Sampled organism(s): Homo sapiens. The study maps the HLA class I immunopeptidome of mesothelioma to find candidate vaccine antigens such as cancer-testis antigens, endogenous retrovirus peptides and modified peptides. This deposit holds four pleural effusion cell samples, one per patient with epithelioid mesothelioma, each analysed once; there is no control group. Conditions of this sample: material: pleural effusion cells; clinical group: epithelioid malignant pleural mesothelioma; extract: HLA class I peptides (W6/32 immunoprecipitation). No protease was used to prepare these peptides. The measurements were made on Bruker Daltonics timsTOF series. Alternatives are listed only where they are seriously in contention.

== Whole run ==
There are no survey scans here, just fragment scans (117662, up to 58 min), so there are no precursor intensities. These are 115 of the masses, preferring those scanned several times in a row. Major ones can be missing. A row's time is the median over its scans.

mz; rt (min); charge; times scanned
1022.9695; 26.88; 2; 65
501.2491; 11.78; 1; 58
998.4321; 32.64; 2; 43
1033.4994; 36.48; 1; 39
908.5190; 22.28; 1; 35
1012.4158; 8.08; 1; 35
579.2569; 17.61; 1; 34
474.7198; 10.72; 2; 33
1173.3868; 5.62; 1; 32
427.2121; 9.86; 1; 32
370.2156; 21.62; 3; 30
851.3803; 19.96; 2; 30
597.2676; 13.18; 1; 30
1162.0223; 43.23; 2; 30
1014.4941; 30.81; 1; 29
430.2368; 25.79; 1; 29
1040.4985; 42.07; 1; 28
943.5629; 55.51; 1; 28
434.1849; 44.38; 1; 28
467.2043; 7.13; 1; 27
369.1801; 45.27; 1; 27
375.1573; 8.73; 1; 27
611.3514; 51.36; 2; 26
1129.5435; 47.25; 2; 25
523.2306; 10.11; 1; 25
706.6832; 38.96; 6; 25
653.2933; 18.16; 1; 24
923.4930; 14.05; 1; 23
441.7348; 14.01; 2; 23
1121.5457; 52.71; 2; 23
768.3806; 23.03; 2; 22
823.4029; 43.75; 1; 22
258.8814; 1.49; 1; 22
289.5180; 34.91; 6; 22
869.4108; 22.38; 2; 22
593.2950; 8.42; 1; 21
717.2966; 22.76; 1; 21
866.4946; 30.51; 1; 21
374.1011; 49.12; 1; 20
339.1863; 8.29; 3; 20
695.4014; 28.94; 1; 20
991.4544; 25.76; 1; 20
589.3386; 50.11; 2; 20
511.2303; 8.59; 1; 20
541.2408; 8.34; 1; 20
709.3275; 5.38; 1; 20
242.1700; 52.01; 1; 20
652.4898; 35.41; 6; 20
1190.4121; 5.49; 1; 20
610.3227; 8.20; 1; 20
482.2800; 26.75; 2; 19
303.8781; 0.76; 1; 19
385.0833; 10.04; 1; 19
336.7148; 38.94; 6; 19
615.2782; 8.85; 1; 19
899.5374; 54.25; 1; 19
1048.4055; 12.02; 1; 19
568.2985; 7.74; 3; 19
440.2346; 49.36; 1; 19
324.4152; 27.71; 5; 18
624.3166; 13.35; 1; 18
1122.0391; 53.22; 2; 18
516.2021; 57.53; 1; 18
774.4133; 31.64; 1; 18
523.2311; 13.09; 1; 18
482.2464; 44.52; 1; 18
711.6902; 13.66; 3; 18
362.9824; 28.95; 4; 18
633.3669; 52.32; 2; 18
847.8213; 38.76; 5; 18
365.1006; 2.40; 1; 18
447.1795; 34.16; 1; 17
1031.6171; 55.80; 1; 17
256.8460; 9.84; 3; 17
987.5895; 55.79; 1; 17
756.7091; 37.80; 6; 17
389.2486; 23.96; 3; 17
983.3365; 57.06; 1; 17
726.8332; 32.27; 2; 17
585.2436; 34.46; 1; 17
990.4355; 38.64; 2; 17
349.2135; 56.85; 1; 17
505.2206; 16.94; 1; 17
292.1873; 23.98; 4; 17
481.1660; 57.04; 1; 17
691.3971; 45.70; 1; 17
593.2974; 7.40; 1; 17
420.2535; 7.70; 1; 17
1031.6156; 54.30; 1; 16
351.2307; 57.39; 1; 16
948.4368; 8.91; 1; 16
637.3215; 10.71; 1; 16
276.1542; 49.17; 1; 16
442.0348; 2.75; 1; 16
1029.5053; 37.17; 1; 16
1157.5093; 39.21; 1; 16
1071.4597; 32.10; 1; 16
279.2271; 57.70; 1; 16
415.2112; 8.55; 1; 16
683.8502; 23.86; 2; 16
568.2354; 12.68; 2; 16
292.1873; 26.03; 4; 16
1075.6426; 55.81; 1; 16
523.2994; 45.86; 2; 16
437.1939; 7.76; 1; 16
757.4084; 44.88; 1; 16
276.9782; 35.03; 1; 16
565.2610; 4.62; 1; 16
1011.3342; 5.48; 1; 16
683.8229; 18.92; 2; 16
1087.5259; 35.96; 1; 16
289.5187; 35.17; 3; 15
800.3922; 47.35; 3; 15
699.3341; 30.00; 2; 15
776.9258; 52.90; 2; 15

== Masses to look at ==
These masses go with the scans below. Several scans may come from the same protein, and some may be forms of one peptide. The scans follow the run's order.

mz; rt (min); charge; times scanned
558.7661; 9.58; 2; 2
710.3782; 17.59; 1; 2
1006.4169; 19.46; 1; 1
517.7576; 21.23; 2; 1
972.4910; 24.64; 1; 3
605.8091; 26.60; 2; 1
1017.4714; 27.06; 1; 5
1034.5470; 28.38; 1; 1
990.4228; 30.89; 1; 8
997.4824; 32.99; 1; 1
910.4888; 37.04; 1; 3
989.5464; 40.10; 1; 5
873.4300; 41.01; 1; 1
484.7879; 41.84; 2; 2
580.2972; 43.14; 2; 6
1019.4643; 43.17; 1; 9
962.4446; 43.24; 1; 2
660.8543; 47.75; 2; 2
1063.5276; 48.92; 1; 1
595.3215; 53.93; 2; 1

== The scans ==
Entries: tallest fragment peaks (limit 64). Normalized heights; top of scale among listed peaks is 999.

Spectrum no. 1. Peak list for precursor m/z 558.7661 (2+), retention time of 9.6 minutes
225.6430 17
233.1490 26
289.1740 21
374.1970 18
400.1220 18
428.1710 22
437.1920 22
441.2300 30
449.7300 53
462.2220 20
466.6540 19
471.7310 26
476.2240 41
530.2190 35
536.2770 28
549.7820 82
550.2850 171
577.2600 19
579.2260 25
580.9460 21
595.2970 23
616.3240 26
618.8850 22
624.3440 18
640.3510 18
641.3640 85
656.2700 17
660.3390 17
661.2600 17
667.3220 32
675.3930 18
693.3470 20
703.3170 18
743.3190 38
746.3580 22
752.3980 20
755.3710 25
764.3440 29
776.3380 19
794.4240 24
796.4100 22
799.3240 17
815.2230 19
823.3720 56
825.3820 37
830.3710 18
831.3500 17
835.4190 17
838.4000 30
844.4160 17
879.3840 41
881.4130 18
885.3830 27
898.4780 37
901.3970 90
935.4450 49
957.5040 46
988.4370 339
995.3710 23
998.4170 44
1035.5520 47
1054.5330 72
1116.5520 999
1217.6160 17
Leading candidate: KSASFREEY [0.99]
Peak assignments: {"y5": 743.32, "y6": 830.37, "y7": 901.40, "y8": 988.44, "b4": 374.20, "b8": 935.45, "y4-NH3": 579.23, "b6-NH3": 660.34, "parent-H2O²⁺": 549.78}

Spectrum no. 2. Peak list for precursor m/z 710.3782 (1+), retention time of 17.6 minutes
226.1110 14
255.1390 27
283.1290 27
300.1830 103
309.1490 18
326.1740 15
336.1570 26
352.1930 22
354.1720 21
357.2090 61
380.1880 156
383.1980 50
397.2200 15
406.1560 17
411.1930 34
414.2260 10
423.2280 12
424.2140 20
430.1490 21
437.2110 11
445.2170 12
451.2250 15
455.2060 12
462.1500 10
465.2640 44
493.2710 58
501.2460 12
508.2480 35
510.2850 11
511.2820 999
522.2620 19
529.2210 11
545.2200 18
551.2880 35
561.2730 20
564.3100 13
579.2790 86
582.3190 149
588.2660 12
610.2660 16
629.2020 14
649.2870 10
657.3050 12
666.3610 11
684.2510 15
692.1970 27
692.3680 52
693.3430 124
Leading candidate: AGAPGGPAL [0.99]
Peak assignments: {"y3": 300.18, "y4": 357.21, "y5": 414.23, "y6": 511.28, "y7": 582.32, "b5": 354.17, "b6": 411.19, "b7": 508.25, "b8": 579.28, "b5-H2O": 336.16, "b8-H2O": 561.27, "a5": 326.17, "a6": 383.20, "a8": 551.29, "parent-H2O": 692.37, "parent-NH3": 693.34, "int(GAP)": 226.11, "int(PGGP)": 309.15, "int(PGGPA)": 380.19}

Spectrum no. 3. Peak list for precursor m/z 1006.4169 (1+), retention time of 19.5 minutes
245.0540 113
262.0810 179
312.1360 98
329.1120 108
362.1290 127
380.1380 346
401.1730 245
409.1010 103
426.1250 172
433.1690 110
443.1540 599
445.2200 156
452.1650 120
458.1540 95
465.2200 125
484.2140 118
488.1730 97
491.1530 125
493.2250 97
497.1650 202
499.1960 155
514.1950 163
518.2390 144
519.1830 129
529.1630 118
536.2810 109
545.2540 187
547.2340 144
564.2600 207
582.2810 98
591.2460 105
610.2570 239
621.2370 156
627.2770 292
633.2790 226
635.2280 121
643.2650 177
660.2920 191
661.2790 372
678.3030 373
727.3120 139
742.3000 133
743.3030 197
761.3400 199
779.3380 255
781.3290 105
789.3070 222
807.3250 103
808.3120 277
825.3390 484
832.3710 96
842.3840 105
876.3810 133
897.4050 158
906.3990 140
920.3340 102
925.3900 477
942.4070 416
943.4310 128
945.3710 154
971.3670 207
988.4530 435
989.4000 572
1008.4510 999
Leading candidate: YTDLANM(ox)Y [0.99]
Peak assignments: {"y2": 329.11, "y3": 443.15, "y4": 514.20, "y5": 627.28, "y6": 742.30, "b3": 380.14, "b4": 493.23, "b5": 564.26, "b6": 678.30, "b7": 825.34, "y4-NH3": 497.17, "y5-NH3": 610.26, "y7-CH4SO": 779.34, "b6-H2O": 660.29, "b6-NH3": 661.28, "b7-CH4SO": 761.34, "b7-H2O": 807.33, "b7-NH3": 808.31, "parent-CH4SO": 942.41, "parent-NH3": 989.40}

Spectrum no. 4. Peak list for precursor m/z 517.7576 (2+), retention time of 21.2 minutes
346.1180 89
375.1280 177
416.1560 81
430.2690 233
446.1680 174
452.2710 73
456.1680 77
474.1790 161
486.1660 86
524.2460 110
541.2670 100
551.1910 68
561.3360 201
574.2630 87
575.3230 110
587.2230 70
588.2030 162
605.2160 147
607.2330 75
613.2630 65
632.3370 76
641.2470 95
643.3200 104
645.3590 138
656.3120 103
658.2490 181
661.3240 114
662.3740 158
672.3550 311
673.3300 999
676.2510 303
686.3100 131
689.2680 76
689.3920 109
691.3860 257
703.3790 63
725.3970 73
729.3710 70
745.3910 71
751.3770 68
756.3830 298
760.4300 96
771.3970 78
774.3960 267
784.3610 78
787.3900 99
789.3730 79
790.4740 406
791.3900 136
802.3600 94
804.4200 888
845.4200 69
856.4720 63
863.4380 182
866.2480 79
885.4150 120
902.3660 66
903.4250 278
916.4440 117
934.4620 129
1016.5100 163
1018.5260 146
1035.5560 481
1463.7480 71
Leading candidate: TEDQMAKVL [0.99]
Peak assignments: {"y5": 561.34, "y6": 689.39, "y7": 804.42, "b3": 346.12, "b4": 474.18, "b5": 605.22, "b6": 676.25, "y7-NH3": 787.39, "y8-NH3": 916.44, "b4-H2O": 456.17, "b6-H2O": 658.25, "int(DQM)": 375.13, "int(DQMA)": 446.17}

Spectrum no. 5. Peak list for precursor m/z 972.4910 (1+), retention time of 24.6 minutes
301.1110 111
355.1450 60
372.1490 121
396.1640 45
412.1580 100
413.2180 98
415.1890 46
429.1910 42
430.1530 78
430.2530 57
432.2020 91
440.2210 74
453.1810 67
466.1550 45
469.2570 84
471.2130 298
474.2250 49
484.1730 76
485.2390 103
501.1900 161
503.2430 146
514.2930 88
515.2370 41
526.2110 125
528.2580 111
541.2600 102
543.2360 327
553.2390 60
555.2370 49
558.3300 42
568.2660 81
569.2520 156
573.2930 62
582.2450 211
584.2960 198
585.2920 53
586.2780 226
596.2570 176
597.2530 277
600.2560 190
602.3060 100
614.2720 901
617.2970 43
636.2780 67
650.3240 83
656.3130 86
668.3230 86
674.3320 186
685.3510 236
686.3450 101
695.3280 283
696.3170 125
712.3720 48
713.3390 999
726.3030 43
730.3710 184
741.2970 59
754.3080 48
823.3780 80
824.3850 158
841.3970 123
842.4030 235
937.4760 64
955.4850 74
Leading candidate: LEDGQAVQL [0.99]
Peak assignments: {"y4": 430.25, "y5": 558.33, "y7": 730.37, "b4": 415.19, "b5": 543.24, "b6": 614.27, "b7": 713.34, "b8": 841.40, "y7-H2O": 712.37, "b5-NH3": 526.21, "b6-H2O": 596.26, "b6-NH3": 597.25, "b7-H2O": 695.33, "b7-NH3": 696.32, "b8-H2O": 823.38, "b8-NH3": 824.39, "a5": 515.24, "a6": 586.28, "a7": 685.35, "parent-NH3": 955.49, "int(DGQ)": 301.11, "int(DGQA)": 372.15, "int(EDGQ)": 430.15, "a7 iso1": 686.35}

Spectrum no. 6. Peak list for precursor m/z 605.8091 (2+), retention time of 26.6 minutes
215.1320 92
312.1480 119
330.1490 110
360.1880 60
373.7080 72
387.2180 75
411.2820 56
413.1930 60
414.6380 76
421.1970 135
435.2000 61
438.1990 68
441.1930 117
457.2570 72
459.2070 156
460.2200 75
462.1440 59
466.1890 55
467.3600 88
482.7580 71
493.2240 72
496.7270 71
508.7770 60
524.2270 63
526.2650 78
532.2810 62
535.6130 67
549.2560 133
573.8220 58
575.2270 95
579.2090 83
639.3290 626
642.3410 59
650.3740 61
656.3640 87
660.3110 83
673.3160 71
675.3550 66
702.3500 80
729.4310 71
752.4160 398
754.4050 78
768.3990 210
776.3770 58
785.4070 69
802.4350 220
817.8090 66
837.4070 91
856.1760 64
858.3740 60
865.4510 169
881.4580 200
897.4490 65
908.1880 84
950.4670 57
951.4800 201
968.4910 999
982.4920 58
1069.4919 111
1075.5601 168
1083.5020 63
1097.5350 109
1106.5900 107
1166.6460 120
Leading candidate: LESEITYDKL [0.99]
Peak assignments: {"y5": 639.33, "y6": 752.42, "y7": 881.46, "y8": 968.49, "y9": 1097.54, "b4": 459.21, "y8-H2O": 950.47, "b4-H2O": 441.19, "int(ITYD)": 493.22}

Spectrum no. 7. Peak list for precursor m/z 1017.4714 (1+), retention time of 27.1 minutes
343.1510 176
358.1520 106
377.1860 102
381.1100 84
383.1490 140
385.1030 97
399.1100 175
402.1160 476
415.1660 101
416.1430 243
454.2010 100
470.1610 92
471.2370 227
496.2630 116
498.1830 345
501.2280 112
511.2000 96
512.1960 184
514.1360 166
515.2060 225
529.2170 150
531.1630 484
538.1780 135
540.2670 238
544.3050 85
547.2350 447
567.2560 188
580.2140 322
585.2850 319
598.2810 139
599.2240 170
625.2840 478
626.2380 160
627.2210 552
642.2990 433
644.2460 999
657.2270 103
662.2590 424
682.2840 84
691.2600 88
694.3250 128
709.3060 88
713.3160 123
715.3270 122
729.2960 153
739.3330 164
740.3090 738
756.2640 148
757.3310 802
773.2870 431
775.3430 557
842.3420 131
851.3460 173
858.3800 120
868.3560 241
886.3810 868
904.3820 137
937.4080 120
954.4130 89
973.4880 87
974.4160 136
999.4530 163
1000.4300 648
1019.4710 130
Leading candidate: IEIDNGDEL [0.99]
Peak assignments: {"y5": 547.24, "y6": 662.26, "y7": 775.34, "y8": 904.38, "b4": 471.24, "b5": 585.29, "b6": 642.30, "b7": 757.33, "b8": 886.38, "y5-H2O": 529.22, "y6-H2O": 644.25, "b6-NH3": 625.28, "b7-H2O": 739.33, "b7-NH3": 740.31, "b8-H2O": 868.36, "a8": 858.38, "parent-H2O": 999.45, "parent-NH3": 1000.43, "int(NGDE)": 416.14}

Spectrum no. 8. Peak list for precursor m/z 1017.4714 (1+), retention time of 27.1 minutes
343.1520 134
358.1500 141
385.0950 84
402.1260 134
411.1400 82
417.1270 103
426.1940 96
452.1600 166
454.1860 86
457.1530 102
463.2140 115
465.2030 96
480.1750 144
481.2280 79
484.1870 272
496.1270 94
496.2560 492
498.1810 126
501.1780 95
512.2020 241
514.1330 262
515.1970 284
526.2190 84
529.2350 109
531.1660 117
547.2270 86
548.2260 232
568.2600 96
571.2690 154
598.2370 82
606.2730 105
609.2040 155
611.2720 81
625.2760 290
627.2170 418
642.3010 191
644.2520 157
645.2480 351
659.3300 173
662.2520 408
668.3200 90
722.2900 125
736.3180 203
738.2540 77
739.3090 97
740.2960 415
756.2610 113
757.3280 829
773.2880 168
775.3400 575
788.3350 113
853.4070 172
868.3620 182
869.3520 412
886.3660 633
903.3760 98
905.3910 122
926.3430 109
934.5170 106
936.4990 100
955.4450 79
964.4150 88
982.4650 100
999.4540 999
Same precursor as scan 7 and at about the same time. The peaks in common include scan 7's b6, b7, b8, y5, y6 and y7.
Leading candidate: IEIDNGDEL [0.99]
Peak assignments: {"y5": 547.23, "y6": 662.25, "y7": 775.34, "b6": 642.30, "b7": 757.33, "b8": 886.37, "y3-H2O": 358.15, "y6-H2O": 644.25, "b5-NH3": 568.26, "b6-NH3": 625.28, "b7-H2O": 739.31, "b7-NH3": 740.30, "b8-H2O": 868.36, "b8-NH3": 869.35, "parent-H2O": 999.45, "int(IDN)": 343.15, "int(DNGD)": 402.13}

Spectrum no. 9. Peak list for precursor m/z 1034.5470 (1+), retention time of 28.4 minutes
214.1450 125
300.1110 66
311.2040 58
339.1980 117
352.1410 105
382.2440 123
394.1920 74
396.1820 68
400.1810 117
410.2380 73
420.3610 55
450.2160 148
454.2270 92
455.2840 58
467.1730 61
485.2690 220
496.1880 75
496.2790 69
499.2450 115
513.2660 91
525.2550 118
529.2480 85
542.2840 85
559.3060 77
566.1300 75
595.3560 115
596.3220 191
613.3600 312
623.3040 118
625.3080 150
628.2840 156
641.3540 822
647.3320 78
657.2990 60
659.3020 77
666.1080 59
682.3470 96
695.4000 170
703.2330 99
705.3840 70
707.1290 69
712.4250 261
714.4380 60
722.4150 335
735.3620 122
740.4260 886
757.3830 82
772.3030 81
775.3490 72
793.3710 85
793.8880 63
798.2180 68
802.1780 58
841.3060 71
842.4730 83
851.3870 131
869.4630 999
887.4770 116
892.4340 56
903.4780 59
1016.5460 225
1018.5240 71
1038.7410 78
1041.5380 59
Leading candidate: KLNEGVVEF [0.99]
Peak assignments: {"y3": 394.19, "y7": 793.37, "b4": 485.27, "b5": 542.28, "b6": 641.35, "b7": 740.43, "b8": 869.46, "y7-H2O": 775.35, "b5-NH3": 525.26, "b7-H2O": 722.42, "a6": 613.36, "a7": 712.43, "parent-H2O": 1016.55, "int(NEGV)": 400.18}

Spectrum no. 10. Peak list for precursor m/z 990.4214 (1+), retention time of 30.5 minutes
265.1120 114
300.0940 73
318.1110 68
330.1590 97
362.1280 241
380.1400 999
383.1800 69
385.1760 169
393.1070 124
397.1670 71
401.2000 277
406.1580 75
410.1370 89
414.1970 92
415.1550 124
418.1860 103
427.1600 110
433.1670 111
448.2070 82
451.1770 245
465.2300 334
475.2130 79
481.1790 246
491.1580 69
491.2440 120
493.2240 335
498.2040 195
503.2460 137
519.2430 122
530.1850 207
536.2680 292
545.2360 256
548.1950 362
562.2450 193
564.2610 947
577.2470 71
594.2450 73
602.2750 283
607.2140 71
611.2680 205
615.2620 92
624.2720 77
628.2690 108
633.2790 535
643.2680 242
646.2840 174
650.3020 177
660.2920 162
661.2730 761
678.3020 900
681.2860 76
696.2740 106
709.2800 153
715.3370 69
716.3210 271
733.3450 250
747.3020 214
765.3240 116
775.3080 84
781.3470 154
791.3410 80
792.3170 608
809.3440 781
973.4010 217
Compared with scan 3, this peptide measures about 16.00 Da lighter. Shared peaks include that scan's b3, b4, b5 and b6. Moved by the same mass: scan 3's b7 to 809.34, y3 to 427.16, y4 to 498.20, y5 to 611.27.
Leading candidate: YTDLANMY [0.99]
Peak assignments: {"y3": 427.16, "y4": 498.20, "y5": 611.27, "b2": 265.11, "b3": 380.14, "b4": 493.22, "b5": 564.26, "b6": 678.30, "b7": 809.34, "y4-NH3": 481.18, "y5-NH3": 594.25, "y6-NH3": 709.28, "b4-H2O": 475.21, "b6-H2O": 660.29, "b6-NH3": 661.27, "b7-H2O": 791.34, "b7-NH3": 792.32, "a4": 465.23, "a5": 536.27, "a6": 650.30, "a7": 781.35, "parent-NH3": 973.40, "int(TDL)": 330.16, "int(TDLA)": 401.20, "int(DLAN)": 414.20}

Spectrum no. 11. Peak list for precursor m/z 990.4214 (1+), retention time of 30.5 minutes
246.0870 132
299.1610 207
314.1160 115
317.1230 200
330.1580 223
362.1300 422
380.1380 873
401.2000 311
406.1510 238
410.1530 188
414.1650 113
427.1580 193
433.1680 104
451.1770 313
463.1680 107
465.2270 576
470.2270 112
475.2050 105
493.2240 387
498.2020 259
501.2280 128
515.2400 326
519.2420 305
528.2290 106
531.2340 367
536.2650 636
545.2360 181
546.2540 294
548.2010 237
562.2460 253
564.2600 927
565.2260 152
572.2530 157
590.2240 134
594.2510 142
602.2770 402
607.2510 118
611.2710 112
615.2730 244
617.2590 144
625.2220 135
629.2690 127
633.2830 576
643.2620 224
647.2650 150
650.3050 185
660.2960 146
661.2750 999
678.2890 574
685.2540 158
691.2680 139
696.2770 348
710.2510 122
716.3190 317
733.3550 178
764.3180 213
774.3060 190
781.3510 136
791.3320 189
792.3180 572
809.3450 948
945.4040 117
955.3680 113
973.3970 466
The same precursor as scan 10 and at about the same time. Shared peaks include that scan's b3, b4, b5, b6, b7, y3, y4 and y5.
Leading candidate: YTDLANMY [0.99]
Peak assignments: {"y3": 427.16, "y4": 498.20, "y5": 611.27, "b3": 380.14, "b4": 493.22, "b5": 564.26, "b6": 678.29, "b7": 809.35, "y5-NH3": 594.25, "b4-H2O": 475.21, "b5-H2O": 546.25, "b6-H2O": 660.30, "b6-NH3": 661.28, "b7-H2O": 791.33, "b7-NH3": 792.32, "a4": 465.23, "a5": 536.27, "a6": 650.31, "a7": 781.35, "parent-NH3": 973.40, "int(NM)": 246.09, "int(ANM)": 317.12, "int(TDL)": 330.16, "int(TDLA)": 401.20}

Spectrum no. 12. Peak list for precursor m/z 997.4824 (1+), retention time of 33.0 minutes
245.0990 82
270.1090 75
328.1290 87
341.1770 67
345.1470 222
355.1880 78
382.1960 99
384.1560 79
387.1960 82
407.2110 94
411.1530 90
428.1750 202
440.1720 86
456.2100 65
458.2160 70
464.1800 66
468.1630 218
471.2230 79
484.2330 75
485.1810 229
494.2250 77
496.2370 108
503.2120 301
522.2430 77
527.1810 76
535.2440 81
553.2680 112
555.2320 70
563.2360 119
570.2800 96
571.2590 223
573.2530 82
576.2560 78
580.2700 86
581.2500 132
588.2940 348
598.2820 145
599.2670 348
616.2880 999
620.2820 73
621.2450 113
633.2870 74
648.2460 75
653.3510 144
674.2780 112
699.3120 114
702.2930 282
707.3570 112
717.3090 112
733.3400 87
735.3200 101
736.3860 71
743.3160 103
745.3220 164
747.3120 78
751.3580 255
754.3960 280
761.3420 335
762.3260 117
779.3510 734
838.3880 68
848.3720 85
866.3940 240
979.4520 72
Leading candidate: NETTGLYSL [0.99]
Peak assignments: {"y3": 382.20, "y6": 653.35, "y7": 754.40, "b3": 345.15, "b5": 503.21, "b6": 616.29, "b7": 779.35, "b8": 866.39, "y7-H2O": 736.39, "b4-H2O": 428.18, "b5-H2O": 485.18, "b6-H2O": 598.28, "b6-NH3": 599.27, "b7-H2O": 761.34, "b7-NH3": 762.33, "b8-H2O": 848.37, "a6": 588.29, "a7": 751.36, "a8": 838.39, "parent-H2O": 979.45}

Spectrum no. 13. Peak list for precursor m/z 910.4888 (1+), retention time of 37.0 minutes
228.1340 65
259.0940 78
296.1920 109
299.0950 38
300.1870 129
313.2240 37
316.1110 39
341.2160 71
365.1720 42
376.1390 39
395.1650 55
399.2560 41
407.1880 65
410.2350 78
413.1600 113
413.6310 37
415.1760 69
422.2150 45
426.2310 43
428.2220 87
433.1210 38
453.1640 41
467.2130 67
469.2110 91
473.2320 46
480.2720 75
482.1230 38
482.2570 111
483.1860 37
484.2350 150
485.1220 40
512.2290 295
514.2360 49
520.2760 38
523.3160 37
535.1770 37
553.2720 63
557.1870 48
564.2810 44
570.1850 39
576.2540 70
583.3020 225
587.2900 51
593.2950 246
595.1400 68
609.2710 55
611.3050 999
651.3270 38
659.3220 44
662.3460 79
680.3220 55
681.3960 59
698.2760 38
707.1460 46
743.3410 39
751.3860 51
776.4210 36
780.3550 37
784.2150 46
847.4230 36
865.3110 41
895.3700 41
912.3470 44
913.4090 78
Leading candidate: GEEPVVPAL [0.90]
Peak assignments: {"y3": 300.19, "y4": 399.26, "b3": 316.11, "b4": 413.16, "b5": 512.23, "b6": 611.31, "b6-H2O": 593.30, "a5": 484.24, "a6": 583.30, "int(PVV)": 296.19}

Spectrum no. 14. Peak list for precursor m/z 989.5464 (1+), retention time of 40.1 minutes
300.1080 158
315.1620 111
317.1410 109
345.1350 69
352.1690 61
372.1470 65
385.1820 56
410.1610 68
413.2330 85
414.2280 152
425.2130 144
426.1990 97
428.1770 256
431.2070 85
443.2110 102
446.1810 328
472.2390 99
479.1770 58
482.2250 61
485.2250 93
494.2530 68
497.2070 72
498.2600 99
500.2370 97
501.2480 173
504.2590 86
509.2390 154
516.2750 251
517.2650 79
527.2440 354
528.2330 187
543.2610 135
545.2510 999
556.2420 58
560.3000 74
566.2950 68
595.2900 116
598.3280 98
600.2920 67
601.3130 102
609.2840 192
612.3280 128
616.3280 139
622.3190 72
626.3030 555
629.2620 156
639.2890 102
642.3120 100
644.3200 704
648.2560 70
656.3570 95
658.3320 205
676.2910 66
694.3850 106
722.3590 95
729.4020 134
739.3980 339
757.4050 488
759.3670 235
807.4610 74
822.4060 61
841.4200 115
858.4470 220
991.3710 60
Leading candidate: IESTNLSLL [0.95]
Peak assignments: {"b4": 431.21, "b5": 545.25, "b6": 658.33, "b8": 858.45, "y7-H2O": 729.40, "b5-H2O": 527.24, "b5-NH3": 528.23, "b8-NH3": 841.42, "a5": 517.27, "int(NLS)": 315.16}

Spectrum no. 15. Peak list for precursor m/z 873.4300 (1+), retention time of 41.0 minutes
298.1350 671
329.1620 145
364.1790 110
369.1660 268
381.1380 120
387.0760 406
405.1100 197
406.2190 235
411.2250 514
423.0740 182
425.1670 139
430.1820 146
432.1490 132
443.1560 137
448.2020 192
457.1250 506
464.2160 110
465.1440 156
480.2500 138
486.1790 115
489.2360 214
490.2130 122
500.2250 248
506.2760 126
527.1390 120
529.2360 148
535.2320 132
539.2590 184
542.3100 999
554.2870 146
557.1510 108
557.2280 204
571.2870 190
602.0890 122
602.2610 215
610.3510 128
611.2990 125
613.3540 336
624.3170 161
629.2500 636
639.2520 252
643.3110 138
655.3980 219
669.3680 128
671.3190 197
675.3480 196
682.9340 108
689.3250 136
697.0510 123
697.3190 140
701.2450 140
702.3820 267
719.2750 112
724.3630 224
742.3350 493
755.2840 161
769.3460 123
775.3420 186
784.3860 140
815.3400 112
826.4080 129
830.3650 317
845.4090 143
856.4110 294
Leading candidate: MEAPAELL [0.99]
Peak assignments: {"y5": 542.31, "y6": 613.35, "b6": 629.25, "b7": 742.34, "y7-H2O": 724.36, "parent-NH3": 856.41, "int(EAP)": 298.14, "int(EAPA)": 369.17, "int(PAEL)": 411.23}

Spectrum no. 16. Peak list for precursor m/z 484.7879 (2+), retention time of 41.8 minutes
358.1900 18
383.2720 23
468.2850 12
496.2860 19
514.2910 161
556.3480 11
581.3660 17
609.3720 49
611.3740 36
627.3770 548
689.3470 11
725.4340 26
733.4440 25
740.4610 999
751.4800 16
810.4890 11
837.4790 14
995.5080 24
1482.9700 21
Leading candidate: DILLRPEL [0.90] or DLIIRPLE [0.05]
Peak assignments, assuming the first: {"y3": 358.19, "y4": 514.29, "y5": 627.38, "y6": 740.46, "b5": 611.37, "b7": 837.48, "y4-H2O": 496.29, "y5-H2O": 609.37, "int(LLR)": 383.27}

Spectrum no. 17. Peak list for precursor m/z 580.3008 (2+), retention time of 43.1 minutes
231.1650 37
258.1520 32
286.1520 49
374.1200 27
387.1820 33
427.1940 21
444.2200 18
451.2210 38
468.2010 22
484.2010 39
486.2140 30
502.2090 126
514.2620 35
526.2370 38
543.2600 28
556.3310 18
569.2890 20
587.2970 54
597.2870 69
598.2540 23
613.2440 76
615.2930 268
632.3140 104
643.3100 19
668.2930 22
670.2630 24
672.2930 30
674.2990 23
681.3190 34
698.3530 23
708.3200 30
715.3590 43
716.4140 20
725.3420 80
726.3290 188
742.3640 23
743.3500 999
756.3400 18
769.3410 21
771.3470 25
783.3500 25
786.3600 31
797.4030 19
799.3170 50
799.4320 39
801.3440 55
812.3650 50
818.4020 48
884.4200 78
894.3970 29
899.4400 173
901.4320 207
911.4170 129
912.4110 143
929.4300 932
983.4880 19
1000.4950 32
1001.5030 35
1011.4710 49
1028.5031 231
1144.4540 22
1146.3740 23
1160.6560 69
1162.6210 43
Leading candidate: KEEDLQWVL [0.99]
Peak assignments: {"y2": 231.17, "b3": 387.18, "b4": 502.21, "b5": 615.29, "b6": 743.35, "b7": 929.43, "b8": 1028.50, "b4-H2O": 484.20, "b5-H2O": 597.29, "b5-NH3": 598.25, "b6-H2O": 725.34, "b6-NH3": 726.33, "b7-H2O": 911.42, "b7-NH3": 912.41, "b8-NH3": 1011.47, "a5": 587.30, "a6": 715.36, "a7": 901.43, "a8": 1000.50, "int(WV)": 286.15, "int(EED)": 374.12, "int(EDLQ)": 486.21, "a8 iso1": 1001.50}

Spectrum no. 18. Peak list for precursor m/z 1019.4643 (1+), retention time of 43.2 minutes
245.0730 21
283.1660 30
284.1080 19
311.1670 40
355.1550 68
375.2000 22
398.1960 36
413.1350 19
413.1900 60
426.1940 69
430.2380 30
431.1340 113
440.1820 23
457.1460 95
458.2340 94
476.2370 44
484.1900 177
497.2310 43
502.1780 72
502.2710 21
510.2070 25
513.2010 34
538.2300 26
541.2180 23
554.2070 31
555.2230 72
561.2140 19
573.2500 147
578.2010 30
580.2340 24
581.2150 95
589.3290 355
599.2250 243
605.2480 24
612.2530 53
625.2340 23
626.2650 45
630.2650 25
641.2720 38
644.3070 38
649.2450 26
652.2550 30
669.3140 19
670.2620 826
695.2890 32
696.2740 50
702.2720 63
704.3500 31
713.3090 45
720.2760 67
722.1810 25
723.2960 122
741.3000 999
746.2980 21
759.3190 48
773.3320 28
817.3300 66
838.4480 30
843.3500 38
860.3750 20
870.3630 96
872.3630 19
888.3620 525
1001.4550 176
Leading candidate: GEEDPAAAFL [0.99]
Peak assignments: {"y6": 589.33, "y7": 704.35, "b4": 431.13, "b6": 599.23, "b7": 670.26, "b8": 741.30, "b9": 888.36, "b6-H2O": 581.22, "b7-H2O": 652.26, "b8-H2O": 723.30, "b9-H2O": 870.36, "a8": 713.31, "a9": 860.38, "parent-H2O": 1001.46, "int(ED)": 245.07, "int(PAAA)": 311.17, "int(DPAA)": 355.16, "int(PAAAF)": 458.23}

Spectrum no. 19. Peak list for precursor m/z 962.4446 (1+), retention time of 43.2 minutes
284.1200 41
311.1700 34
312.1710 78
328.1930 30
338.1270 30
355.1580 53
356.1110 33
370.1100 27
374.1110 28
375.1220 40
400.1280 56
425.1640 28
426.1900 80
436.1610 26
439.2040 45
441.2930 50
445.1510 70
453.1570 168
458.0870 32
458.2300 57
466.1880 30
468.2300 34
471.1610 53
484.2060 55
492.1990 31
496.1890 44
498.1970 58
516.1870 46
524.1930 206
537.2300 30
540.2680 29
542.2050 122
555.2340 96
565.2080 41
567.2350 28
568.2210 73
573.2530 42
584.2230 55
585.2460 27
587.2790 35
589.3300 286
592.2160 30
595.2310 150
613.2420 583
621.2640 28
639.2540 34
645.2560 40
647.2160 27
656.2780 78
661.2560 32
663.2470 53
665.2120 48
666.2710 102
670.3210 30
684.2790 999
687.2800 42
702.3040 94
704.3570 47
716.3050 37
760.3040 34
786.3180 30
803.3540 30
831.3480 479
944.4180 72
Compared with scan 18, this peptide measures about 57.02 Da lighter. Recurring here: scan 18's y6 and y7. Shifted by that mass: that scan's b6 to 542.21 (b5 here), b7 to 613.24 (b6 here), b8 to 684.28 (b7 here), b9 to 831.35 (b8 here).
Leading candidate: EEDPAAAFL [0.99]
Peak assignments: {"y6": 589.33, "y7": 704.36, "b5": 542.21, "b6": 613.24, "b7": 684.28, "b8": 831.35, "b4-H2O": 453.16, "b5-H2O": 524.19, "b6-H2O": 595.23, "b7-H2O": 666.27, "a6": 585.25, "a7": 656.28, "a8": 803.35, "int(DPA)": 284.12, "int(PAAA)": 311.17, "int(DPAA)": 355.16, "int(PAAAF)": 458.23}

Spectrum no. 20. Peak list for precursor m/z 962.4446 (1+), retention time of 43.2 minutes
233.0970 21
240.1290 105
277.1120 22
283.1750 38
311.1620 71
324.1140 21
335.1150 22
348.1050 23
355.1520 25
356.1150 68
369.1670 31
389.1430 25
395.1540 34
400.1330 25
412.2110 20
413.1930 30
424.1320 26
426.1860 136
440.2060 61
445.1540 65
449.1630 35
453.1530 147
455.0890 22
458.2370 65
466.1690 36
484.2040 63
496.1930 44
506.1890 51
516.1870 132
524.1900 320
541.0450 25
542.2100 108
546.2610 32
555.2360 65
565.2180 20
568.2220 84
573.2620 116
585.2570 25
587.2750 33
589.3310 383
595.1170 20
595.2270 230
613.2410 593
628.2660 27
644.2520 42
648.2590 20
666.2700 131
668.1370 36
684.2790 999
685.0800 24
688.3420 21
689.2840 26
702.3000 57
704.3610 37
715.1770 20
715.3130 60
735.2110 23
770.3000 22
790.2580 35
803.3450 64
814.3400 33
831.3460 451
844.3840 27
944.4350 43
The same precursor as scan 19 and at about the same time. Recurring here: that scan's b5, b6, b7, b8, y6 and y7.
Leading candidate: EEDPAAAFL [0.99]
Peak assignments: {"y6": 589.33, "y7": 704.36, "b5": 542.21, "b6": 613.24, "b7": 684.28, "b8": 831.35, "b4-H2O": 453.15, "b5-H2O": 524.19, "b6-H2O": 595.23, "b7-H2O": 666.27, "a8": 803.35, "parent-H2O": 944.44, "int(PAA)": 240.13, "int(PAAAF)": 458.24}

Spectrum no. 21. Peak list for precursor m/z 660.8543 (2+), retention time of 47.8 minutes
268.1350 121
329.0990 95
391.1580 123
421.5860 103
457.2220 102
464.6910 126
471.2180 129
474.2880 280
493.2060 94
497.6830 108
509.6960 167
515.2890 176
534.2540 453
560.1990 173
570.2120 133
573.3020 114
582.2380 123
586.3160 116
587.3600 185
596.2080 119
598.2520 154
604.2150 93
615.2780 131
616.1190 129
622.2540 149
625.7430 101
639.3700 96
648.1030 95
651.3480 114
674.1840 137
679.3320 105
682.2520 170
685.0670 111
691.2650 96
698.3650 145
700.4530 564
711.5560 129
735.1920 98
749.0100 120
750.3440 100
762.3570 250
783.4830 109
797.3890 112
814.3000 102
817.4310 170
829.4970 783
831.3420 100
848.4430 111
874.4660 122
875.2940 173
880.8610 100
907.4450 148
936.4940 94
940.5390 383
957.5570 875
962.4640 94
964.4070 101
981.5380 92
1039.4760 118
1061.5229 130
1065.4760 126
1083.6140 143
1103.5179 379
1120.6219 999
Leading candidate: AEYQELLDVKL [0.99]
Peak assignments: {"y4": 474.29, "y5": 587.36, "y6": 700.45, "y7": 829.50, "y8": 957.56, "y9": 1120.62, "b8": 962.46, "b9": 1061.52, "y8-NH3": 940.54, "b5-NH3": 604.22, "int(YQEL)": 534.25}

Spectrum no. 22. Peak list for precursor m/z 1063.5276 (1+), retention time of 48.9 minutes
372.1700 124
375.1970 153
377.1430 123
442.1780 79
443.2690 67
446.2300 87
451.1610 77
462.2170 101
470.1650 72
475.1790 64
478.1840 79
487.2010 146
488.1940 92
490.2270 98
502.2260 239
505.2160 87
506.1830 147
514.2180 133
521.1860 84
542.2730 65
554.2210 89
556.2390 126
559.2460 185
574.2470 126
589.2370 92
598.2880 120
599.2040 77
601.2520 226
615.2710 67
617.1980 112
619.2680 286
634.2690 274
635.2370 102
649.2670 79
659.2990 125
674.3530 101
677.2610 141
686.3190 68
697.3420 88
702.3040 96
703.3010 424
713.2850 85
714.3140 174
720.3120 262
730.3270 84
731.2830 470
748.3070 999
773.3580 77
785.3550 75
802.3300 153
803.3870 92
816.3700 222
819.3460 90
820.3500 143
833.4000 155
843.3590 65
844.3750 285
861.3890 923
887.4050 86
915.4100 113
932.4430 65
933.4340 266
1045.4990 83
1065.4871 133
Leading candidate: IEEDFNIAL [0.95]
Peak assignments: {"b3": 372.17, "b4": 487.20, "b5": 634.27, "b6": 748.31, "b7": 861.39, "b8": 932.44, "y6-H2O": 674.35, "y7-H2O": 803.39, "b6-NH3": 731.28, "b7-NH3": 844.38, "b8-NH3": 915.41, "a6": 720.31, "a7": 833.40, "parent-H2O": 1045.50, "int(FNI)": 375.20, "int(DFN)": 377.14, "int(FNIA)": 446.23, "int(DFNI)": 490.23, "int(EDFN)": 506.18, "int(EEDF)": 521.19}

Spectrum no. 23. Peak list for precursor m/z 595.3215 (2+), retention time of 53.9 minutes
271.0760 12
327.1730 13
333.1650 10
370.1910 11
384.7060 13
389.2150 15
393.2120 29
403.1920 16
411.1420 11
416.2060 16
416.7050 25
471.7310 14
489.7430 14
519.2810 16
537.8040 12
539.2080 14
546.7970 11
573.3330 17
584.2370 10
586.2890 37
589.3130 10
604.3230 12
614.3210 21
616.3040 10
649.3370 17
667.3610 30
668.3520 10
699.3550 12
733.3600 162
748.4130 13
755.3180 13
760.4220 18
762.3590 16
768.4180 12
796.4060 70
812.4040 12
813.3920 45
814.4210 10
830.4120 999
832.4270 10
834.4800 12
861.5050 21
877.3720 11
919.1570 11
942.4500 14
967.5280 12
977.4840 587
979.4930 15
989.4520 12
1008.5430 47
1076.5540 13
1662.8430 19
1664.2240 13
Leading candidate: LVFPFRTFY [0.99]
Peak assignments: {"y4": 586.29, "y5": 733.36, "y6": 830.41, "y7": 977.48, "y8": 1076.55, "b5": 604.32, "b6": 760.42, "b7": 861.51, "b8": 1008.54, "y6-H2O": 812.40, "y6-NH3": 813.39, "int(PFRTF)": 649.34}

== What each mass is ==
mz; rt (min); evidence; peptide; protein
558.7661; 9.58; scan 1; KSASFREEY; SERPINB2
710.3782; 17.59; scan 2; AGAPGGPAL; CLTA
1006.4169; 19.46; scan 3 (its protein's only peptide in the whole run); YTDLANM(ox)Y; IFIT5 (rests on one peptide)
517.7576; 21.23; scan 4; TEDQMAKVL; SERPINB2
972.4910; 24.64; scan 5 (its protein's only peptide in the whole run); LEDGQAVQL; ZNF143 (rests on one peptide)
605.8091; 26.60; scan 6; LESEITYDKL; SERPINB2
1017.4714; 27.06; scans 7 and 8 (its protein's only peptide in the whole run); IEIDNGDEL; TWF1 (rests on one peptide)
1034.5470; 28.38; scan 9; KLNEGVVEF; SRSF5
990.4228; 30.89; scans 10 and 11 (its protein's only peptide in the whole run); YTDLANMY; IFIT5 (rests on one peptide)
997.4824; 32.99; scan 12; NETTGLYSL; DAPP1
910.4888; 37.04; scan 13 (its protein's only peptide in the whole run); GEEPVVPAL; TNK2 (rests on one peptide)
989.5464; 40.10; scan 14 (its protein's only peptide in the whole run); IESTNLSLL; LRRC53 (rests on one peptide)
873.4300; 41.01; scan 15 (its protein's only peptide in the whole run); MEAPAELL; MXRA7 (rests on one peptide)
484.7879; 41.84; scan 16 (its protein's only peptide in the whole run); DILLRPEL; CYB5R3 (rests on one peptide)
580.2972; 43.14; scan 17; KEEDLQWVL; NCSTN
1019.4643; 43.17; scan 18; GEEDPAAAFL; CLTA
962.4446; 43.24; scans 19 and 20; EEDPAAAFL; CLTA (or a close relative)
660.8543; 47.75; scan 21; AEYQELLDVKL; LMNB2
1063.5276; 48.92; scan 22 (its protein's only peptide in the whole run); IEEDFNIAL; CRLS1 (rests on one peptide)
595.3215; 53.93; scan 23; LVFPFRTFY; DAPP1

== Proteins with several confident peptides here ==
- Scans 1, 4 and 6: 3 peptides of Plasminogen activator inhibitor 2 (SERPINB2, P05120). These scans cover residues 50-58, 133-141 and 282-291 of its 415 residues.
- Scans 2, 18, 19 and 20: 3 peptides of Clathrin light chain A (CLTA, P09496). These scans cover residues 11-19 and 27-36 of its 248 residues. 1 of the peptides could also come from a close relative.
- Scans 12 and 23: 2 peptides of Dual adapter for phosphotyrosine and 3-phosphotyrosine and 3-phosphoinositide (DAPP1, Q9UN19). These scans cover residues 64-72 and 230-238 of its 280 residues.